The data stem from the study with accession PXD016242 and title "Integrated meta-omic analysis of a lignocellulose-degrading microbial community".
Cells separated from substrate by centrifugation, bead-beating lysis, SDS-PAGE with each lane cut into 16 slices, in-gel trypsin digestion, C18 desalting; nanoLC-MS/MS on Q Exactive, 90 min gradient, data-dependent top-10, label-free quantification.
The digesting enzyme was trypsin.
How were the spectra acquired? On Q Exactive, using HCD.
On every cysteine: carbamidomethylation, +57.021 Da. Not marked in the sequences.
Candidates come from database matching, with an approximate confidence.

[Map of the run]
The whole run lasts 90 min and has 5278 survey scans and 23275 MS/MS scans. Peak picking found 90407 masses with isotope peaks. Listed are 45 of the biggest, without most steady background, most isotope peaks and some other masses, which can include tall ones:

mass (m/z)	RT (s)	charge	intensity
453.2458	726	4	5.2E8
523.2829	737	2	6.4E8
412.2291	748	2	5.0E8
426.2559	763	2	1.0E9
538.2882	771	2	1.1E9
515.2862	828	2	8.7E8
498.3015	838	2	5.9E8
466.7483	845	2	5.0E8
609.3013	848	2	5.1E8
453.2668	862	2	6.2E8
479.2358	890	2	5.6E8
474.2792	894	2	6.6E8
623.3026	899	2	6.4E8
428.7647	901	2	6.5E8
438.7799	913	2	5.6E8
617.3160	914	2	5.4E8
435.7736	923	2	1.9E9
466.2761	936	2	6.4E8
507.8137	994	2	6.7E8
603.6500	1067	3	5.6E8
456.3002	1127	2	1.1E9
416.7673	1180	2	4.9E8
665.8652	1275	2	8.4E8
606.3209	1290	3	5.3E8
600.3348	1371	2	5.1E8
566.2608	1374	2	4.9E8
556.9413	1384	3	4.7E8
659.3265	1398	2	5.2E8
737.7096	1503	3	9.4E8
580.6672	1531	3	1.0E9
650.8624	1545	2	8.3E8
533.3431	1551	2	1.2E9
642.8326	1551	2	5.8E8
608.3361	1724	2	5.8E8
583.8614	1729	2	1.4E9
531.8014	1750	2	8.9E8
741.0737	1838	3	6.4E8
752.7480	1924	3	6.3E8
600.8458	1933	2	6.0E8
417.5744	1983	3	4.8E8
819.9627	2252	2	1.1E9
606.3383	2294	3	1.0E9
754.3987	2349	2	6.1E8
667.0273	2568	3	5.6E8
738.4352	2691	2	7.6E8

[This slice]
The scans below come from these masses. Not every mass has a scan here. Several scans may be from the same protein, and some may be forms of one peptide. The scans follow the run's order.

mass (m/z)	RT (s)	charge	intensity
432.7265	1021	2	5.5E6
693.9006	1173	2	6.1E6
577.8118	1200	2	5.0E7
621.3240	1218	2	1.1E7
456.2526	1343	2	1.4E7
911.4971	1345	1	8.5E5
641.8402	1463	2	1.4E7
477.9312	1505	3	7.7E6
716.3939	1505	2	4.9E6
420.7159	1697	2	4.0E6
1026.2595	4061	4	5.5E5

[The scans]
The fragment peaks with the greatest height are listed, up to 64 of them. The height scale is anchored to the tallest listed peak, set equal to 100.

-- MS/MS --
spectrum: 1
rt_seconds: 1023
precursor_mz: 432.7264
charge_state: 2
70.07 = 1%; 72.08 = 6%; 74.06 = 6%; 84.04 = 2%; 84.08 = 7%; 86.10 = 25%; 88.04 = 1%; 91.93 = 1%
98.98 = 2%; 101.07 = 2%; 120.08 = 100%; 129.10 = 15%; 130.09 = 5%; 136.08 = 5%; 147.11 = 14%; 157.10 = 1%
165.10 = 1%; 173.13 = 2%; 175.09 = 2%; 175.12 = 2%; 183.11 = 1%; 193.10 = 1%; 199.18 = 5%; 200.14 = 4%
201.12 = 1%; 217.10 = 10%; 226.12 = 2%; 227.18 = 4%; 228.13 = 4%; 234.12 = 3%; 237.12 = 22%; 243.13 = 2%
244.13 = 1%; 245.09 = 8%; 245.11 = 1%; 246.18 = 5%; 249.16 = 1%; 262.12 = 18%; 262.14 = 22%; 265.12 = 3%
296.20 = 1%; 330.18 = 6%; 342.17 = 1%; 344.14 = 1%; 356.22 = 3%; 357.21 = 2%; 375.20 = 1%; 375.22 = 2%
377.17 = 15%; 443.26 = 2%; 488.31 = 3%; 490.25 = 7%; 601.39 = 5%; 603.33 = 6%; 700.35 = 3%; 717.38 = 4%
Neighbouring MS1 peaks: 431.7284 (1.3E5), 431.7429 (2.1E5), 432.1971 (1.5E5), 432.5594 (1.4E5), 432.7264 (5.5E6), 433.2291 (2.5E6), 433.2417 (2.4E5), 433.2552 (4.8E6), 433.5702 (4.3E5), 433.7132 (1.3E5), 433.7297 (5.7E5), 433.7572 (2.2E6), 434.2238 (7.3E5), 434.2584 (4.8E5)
Candidate sequences:
#1 FNIIDDK (prob. 99%)
From: Beta sliding clamp (Cthe_2372, A3DHZ5, Acetivibrio thermocellus)
Fragment matches: 147.11 y1; 262.14 y2; 377.17 y3; 490.25 y4; 603.33 y5; 717.38 y6; 262.12 b2; 375.20 b3; 129.10 y1-H2O; 130.09 y1-NH3; 244.13 y2-H2O; 245.11 y2-NH3; 700.35 y6-NH3; 245.09 b2-NH3; 234.12 a2; 199.18 internal-II-CO; 200.14 internal-NI-CO; 227.18 internal-II; 228.13 internal-NI; 344.14 internal-IDD; 84.08 imm. K-NH3; 86.10 imm. L/I; 88.04 imm. D; 120.08 imm. F

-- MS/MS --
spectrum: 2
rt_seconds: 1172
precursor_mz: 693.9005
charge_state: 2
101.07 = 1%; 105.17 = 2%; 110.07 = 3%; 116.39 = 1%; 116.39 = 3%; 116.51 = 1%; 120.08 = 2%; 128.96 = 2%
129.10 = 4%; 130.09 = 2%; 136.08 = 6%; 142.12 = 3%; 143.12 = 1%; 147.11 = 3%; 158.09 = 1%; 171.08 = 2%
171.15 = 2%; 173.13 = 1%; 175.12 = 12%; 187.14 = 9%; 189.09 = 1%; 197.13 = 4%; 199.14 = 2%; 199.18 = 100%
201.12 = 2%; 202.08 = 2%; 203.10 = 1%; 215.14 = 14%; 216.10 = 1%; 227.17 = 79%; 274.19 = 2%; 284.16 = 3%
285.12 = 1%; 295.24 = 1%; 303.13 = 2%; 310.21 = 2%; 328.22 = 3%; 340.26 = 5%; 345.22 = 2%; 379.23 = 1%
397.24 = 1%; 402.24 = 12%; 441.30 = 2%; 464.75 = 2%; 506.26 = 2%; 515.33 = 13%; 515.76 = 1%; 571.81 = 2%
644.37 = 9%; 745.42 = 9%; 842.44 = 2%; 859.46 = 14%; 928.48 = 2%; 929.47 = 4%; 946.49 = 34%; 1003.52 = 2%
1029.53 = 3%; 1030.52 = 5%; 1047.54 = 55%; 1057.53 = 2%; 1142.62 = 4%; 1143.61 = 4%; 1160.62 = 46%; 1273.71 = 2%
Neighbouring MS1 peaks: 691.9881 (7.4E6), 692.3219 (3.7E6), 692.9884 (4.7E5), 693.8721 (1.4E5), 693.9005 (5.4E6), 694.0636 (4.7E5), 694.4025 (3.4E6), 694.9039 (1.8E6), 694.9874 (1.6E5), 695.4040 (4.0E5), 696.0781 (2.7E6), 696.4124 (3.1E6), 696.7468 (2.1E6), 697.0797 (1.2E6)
Candidate sequences:
#1 IIITSNTEIGAVR (prob. 99%)
From: Beta sliding clamp (Cthe_2372, A3DHZ5, Acetivibrio thermocellus)
Fragment matches: 175.12 y1; 274.19 y2; 345.22 y3; 402.24 y4; 515.33 y5; 644.37 y6; 745.42 y7; 859.46 y8; 946.49 y9; 1047.54 y10; 1160.62 y11; 1273.71 y12; 227.17 b2; 340.26 b3; 441.30 b4; 158.09 y1-NH3; 842.44 y8-NH3; 928.48 y9-H2O; 929.47 y9-NH3; 464.75 y9-H2O++; 1029.53 y10-H2O; 1030.52 y10-NH3; 515.76 y10-NH3++; 1142.62 y11-H2O; 571.81 y11-H2O++; 199.18 a2; 171.08 internal-TS-H2O; 187.14 internal-IT-CO; 189.09 internal-TS; 197.13 internal-IT-H2O; 202.08 internal-SN; 215.14 internal-IT; 216.10 internal-NT; 285.12 internal-TSN-H2O; 303.13 internal-TSN; 310.21 internal-IIT-H2O; 328.22 internal-IIT; 1143.61 y11-H2O M+1

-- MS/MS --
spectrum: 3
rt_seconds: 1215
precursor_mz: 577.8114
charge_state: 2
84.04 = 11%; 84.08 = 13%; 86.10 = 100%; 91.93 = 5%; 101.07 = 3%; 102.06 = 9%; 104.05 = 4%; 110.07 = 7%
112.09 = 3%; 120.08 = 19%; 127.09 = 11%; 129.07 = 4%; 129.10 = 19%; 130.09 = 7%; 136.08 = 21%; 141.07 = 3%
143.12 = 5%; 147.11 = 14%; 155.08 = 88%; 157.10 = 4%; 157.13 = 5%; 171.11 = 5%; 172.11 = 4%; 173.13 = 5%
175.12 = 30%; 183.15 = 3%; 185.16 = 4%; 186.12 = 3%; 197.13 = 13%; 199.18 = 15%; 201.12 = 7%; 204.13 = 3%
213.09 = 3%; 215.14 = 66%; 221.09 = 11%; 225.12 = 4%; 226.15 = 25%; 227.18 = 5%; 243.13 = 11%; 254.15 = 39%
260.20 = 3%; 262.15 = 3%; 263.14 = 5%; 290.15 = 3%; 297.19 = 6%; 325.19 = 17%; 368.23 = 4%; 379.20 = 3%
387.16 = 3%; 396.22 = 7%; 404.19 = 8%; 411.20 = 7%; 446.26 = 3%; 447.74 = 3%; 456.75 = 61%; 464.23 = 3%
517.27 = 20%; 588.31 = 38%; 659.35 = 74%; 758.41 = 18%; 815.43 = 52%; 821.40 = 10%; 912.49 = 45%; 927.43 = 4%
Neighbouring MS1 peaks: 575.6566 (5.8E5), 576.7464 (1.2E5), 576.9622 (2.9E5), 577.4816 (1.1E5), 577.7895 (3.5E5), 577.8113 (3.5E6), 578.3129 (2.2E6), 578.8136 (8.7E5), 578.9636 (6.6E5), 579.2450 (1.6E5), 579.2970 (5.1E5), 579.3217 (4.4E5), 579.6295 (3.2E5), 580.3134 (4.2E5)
Candidate sequences: unknown

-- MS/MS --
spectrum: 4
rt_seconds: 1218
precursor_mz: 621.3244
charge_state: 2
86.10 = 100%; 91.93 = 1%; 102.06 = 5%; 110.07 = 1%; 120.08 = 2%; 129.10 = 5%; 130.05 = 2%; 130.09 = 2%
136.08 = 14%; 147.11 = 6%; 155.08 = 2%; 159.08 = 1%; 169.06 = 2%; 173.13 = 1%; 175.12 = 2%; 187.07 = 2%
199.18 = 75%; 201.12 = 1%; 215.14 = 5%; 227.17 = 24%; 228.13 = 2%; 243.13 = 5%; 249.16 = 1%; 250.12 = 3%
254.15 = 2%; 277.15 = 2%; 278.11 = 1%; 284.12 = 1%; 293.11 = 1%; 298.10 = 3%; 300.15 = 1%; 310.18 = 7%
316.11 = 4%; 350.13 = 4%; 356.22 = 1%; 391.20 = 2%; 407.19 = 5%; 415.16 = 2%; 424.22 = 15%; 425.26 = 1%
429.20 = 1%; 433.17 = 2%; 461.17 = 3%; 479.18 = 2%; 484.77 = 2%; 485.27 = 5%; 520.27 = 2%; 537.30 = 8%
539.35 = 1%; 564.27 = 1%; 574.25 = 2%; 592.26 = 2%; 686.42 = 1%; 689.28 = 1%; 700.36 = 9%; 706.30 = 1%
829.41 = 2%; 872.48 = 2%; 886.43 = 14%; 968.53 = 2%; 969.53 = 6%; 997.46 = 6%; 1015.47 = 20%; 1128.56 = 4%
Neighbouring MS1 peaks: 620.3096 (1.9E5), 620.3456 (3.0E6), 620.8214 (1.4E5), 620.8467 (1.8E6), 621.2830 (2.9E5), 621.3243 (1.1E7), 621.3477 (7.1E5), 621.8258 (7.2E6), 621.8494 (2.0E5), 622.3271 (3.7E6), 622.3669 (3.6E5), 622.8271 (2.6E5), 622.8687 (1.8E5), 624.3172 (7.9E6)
Candidate sequences:
#1 LLEGEYLNYK (prob. 99%)
From: Beta sliding clamp (Cthe_2372, A3DHZ5, Acetivibrio thermocellus)
Fragment matches: 147.11 y1; 310.18 y2; 424.22 y3; 537.30 y4; 700.36 y5; 829.41 y6; 886.43 y7; 1015.47 y8; 1128.56 y9; 227.17 b2; 356.22 b3; 129.10 y1-H2O; 130.09 y1-NH3; 407.19 y3-NH3; 520.27 y4-NH3; 997.46 y8-H2O; 199.18 a2; 159.08 internal-EG-CO; 169.06 internal-EG-H2O; 187.07 internal-EG; 215.14 internal-LE-CO; 228.13 internal-LN; 243.13 internal-LE; 249.16 internal-YL-CO; 250.12 internal-NY-CO; 277.15 internal-YL; 278.11 internal-NY; 293.11 internal-EY; 298.10 internal-EGE-H2O; 300.15 internal-LEG; 316.11 internal-EGE; 350.13 internal-GEY; 391.20 internal-YLN; 429.20 internal-LEGE; 479.18 internal-EGEY; 86.10 imm. L/I; 102.06 imm. E; 136.08 imm. Y

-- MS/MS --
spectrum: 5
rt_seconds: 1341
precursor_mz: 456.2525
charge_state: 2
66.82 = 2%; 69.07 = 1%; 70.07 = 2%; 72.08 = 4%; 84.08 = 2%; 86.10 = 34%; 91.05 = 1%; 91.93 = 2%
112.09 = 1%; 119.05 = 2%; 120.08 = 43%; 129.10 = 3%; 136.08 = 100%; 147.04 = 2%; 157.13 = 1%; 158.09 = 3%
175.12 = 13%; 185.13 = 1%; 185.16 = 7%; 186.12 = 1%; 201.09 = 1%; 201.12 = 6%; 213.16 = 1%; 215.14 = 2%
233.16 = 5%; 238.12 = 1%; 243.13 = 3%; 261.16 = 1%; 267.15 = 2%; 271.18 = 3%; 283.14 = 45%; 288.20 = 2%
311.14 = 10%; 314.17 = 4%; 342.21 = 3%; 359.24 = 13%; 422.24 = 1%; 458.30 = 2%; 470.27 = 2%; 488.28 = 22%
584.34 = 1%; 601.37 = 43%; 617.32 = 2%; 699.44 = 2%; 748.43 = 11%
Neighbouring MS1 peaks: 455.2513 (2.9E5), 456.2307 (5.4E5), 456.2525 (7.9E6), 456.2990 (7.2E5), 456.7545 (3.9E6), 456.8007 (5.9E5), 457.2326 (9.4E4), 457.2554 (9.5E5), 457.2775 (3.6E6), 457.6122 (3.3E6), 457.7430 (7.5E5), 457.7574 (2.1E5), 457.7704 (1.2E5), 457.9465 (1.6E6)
Candidate sequences:
#1 YFIEALR (prob. 99%)
From: Beta sliding clamp (Cthe_2372, A3DHZ5, Acetivibrio thermocellus)
Fragment matches: 175.12 y1; 288.20 y2; 359.24 y3; 488.28 y4; 601.37 y5; 748.43 y6; 311.14 b2; 158.09 y1-NH3; 271.18 y2-NH3; 342.21 y3-NH3; 470.27 y4-H2O; 584.34 y5-NH3; 283.14 a2; 157.13 internal-AL-CO; 185.13 internal-AL; 201.09 internal-EA; 215.14 internal-IE-CO; 233.16 internal-FI-CO; 243.13 internal-IE; 261.16 internal-FI; 314.17 internal-IEA; 86.10 imm. L/I; 112.09 imm. R-NH3; 120.08 imm. F; 136.08 imm. Y

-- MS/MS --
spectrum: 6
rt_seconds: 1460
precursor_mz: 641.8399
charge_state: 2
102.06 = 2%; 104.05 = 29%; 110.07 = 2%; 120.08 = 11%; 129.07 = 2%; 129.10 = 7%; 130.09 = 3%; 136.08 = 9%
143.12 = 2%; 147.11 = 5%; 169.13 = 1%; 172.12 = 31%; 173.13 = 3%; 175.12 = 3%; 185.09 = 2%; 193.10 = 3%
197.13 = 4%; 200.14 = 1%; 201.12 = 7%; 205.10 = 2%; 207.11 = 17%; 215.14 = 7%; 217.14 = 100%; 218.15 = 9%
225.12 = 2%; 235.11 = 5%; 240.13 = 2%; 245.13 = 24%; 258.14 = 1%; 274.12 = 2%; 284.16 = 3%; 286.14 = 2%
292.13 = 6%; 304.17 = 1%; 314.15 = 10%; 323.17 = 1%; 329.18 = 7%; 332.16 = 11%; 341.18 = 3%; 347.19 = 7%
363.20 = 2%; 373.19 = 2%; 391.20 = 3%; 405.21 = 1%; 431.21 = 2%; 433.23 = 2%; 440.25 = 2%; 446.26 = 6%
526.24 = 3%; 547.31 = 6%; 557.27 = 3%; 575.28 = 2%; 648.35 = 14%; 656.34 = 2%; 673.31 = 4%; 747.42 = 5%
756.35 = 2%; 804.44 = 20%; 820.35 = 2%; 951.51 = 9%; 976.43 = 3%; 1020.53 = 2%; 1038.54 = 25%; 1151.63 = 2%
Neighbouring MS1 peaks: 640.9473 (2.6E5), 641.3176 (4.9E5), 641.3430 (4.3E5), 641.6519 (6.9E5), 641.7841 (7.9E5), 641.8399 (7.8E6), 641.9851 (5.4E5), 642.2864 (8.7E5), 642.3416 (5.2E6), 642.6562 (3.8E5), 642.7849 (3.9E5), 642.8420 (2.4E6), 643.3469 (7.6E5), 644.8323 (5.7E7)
Candidate sequences:
#1 MLSFGVTTVEAK (prob. 99%)
From: Imidazolonepropionase (hutI, A0A1H3AAN3, Tepidimicrobium xylanilyticum)
Fragment matches: 147.11 y1; 218.15 y2; 347.19 y3; 446.26 y4; 547.31 y5; 648.35 y6; 747.42 y7; 804.44 y8; 951.51 y9; 1038.54 y10; 1151.63 y11; 245.13 b2; 332.16 b3; 129.10 y1-H2O; 130.09 y1-NH3; 200.14 y2-H2O; 201.12 y2-NH3; 329.18 y3-H2O; 1020.53 y10-H2O; 314.15 b3-H2O; 217.14 a2; 304.17 a3; 205.10 internal-FG; 207.11 internal-SF-CO; 235.11 internal-SF; 240.13 internal-GVT-H2O; 258.14 internal-GVT; 274.12 internal-SFG-H2O; 292.13 internal-SFG; 391.20 internal-SFGV; 405.21 internal-LSFG; 431.21 internal-TTVE; 102.06 imm. E; 104.05 imm. M; 120.08 imm. F

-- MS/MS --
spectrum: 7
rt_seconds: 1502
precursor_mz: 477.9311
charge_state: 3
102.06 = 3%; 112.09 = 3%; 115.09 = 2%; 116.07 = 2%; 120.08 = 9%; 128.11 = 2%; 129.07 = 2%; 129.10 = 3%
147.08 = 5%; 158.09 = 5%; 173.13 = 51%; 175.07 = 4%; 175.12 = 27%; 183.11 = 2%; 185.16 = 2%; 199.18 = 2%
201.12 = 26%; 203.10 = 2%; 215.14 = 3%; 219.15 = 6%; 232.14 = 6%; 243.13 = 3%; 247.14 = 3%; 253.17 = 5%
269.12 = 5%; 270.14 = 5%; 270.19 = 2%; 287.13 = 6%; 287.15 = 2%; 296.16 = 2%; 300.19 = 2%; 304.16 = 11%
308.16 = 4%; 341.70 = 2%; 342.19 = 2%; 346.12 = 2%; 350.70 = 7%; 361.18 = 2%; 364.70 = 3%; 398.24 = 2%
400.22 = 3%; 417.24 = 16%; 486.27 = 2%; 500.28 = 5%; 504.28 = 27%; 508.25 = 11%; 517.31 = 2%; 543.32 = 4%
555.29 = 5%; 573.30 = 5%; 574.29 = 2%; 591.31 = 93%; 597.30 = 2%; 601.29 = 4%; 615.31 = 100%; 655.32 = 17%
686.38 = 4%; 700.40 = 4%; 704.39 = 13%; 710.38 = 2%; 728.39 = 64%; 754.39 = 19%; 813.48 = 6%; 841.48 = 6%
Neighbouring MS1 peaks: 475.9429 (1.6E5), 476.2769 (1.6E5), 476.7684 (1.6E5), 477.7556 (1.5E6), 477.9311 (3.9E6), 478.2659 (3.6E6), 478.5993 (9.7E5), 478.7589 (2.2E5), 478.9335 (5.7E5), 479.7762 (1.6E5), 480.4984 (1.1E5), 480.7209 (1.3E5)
Candidate sequences:
#1 LRTEDLLSSLER (prob. 99%)
From: Beta sliding clamp (Cthe_2372, A3DHZ5, Acetivibrio thermocellus)
Fragment matches: 175.12 y1; 304.16 y2; 417.24 y3; 504.28 y4; 591.31 y5; 296.16 y5++; 704.39 y6; 270.19 b2; 500.28 b4; 615.31 b5; 308.16 b5++; 728.39 b6; 364.70 b6++; 841.48 b7; 158.09 y1-NH3; 287.13 y2-NH3; 400.22 y3-NH3; 486.27 y4-H2O; 573.30 y5-H2O; 574.29 y5-NH3; 287.15 y5-H2O++; 686.38 y6-H2O; 253.17 b2-NH3; 597.30 b5-H2O; 710.38 b6-H2O; 700.40 a6; 813.48 a7; 147.08 internal-SS-CO; 173.13 internal-LS-CO; 175.07 internal-SS; 183.11 internal-LS-H2O; 201.12 internal-LS; 215.14 internal-LE-CO; 243.13 internal-LE; 346.12 internal-TED; 102.06 imm. E; 112.09 imm. R-NH3

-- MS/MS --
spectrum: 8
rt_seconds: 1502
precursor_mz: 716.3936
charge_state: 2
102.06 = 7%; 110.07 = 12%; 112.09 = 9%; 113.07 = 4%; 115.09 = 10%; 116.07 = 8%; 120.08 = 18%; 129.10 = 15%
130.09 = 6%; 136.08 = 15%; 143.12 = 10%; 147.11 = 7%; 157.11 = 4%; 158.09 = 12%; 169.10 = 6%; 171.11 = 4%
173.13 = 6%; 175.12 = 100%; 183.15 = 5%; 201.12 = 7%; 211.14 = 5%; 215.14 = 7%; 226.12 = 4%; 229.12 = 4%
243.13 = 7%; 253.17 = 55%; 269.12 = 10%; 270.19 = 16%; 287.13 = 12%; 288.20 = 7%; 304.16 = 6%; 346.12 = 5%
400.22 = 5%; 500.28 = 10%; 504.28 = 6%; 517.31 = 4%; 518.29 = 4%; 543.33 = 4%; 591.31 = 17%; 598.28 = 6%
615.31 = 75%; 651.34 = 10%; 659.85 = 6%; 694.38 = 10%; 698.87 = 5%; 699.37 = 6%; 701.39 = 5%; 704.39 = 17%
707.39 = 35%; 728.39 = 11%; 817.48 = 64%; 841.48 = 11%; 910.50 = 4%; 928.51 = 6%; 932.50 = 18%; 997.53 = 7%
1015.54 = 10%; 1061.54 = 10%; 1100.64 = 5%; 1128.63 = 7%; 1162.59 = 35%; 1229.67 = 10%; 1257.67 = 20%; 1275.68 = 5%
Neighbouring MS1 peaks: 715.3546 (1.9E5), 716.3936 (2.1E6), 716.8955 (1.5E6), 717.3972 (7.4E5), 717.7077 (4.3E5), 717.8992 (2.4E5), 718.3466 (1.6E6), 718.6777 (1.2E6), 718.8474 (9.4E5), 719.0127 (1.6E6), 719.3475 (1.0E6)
Same neutral mass as scan 7, in a different charge state and at about the same time. Recurring here: scan 7's b5, b6, b7, y1, y2, y4, y5 and y6.
Candidate sequences:
#1 LRTEDLLSSLER (prob. 99%)
From: Beta sliding clamp (Cthe_2372, A3DHZ5, Acetivibrio thermocellus)
Fragment matches: 175.12 y1; 304.16 y2; 504.28 y4; 591.31 y5; 704.39 y6; 817.48 y7; 932.50 y8; 1061.54 y9; 1162.59 y10; 659.85 y11++; 270.19 b2; 500.28 b4; 615.31 b5; 728.39 b6; 841.48 b7; 928.51 b8; 1015.54 b9; 1128.63 b10; 1257.67 b11; 157.11 y1-H2O; 158.09 y1-NH3; 287.13 y2-NH3; 400.22 y3-NH3; 651.34 y11-NH3++; 253.17 b2-NH3; 598.28 b5-NH3; 910.50 b8-H2O; 997.53 b9-H2O; 1100.64 a10; 1229.67 a11; 707.39 prec-H2O++; 173.13 internal-LS-CO; 201.12 internal-LS; 215.14 internal-LE-CO; 229.12 internal-DL; 243.13 internal-LE; 346.12 internal-TED; 102.06 imm. E; 112.09 imm. R-NH3

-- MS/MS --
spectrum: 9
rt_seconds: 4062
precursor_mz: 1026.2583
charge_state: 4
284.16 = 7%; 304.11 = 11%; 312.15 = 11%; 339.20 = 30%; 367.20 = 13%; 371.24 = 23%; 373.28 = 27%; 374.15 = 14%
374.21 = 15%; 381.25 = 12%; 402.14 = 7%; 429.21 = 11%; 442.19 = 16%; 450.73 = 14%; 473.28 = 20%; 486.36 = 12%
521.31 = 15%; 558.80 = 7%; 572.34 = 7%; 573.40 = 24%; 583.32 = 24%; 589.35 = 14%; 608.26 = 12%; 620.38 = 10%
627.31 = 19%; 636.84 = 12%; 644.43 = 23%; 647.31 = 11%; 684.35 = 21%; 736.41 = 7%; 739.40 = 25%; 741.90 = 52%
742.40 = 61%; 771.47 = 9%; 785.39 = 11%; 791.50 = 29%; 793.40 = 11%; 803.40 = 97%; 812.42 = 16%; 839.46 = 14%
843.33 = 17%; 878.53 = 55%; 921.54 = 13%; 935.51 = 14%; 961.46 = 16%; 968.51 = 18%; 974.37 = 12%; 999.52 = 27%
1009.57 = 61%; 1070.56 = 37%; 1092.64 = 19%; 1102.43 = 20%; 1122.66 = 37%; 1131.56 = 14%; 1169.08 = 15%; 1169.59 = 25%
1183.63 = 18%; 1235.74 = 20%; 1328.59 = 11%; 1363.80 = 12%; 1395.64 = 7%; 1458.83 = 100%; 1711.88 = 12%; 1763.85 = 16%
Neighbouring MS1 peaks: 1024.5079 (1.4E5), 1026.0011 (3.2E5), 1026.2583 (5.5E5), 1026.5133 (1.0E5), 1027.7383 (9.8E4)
Candidate sequences:
#1 KM(+15.99)IERGVAVALSTDYN(+0.98)PGSCPTENMQLIMSFASLLLK (prob. 30%)
#2 KM(+15.99)IERGVAVALSTDYNPGSCPTENMQLIMSFASLLLK with an M+1 precursor (prob. 15%)
#3 KM(+15.99)IER(+0.98)GVAVALSTDYNPGSCPTENMQLIMSFASLLLK (prob. 5%)
#4 KMIERGVAVALSTDYNPGSCPTEN(+0.98)M(+15.99)QLIMSFASLLLK (prob. 5%)
#5 none of these (prob. 45%)
From: Imidazolonepropionase (hutI, A0A1H3AAN3, Tepidimicrobium xylanilyticum), if the peptide is right
Fragment matches under the best match: 373.28 y3; 486.36 y4; 573.40 y5; 644.43 y6; 791.50 y7; 878.53 y8; 1009.57 y9; 1122.66 y10; 1235.74 y11; 1363.80 y12; 968.51 y17++; 1169.08 y21++; 304.11 internal-STD; 374.15 internal-NMQ; 402.14 internal-PGSC; 442.19 internal-PTEN; 1169.59 y21++ M+1

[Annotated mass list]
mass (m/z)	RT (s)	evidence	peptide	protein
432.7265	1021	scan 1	FNIIDDK	Beta sliding clamp (A3DHZ5)
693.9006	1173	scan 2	IIITSNTEIGAVR	Beta sliding clamp (A3DHZ5)
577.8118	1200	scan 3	unlabelled	-
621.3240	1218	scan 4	LLEGEYLNYK	Beta sliding clamp (A3DHZ5)
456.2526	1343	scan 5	YFIEALR	Beta sliding clamp (A3DHZ5)
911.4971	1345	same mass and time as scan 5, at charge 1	YFIEALR	Beta sliding clamp (A3DHZ5)
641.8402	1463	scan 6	MLSFGVTTVEAK	hutI
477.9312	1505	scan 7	LRTEDLLSSLER	Beta sliding clamp (A3DHZ5)
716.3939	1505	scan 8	LRTEDLLSSLER	Beta sliding clamp (A3DHZ5)
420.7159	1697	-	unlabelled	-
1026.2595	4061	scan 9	KM(+15.99)IERGVAVALSTDYN(+0.98)PGSCPTENMQLIMSFASLLLK (only a guess)	hutI, if the peptide is right

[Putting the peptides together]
- Scans 1, 2, 4, 5, 7 and 8: 5 peptides of Beta sliding clamp (Cthe_2372, A3DHZ5, Acetivibrio thermocellus). These scans cover residues 234-243, 256-267, 282-301 and 321-327 of its 366 residues.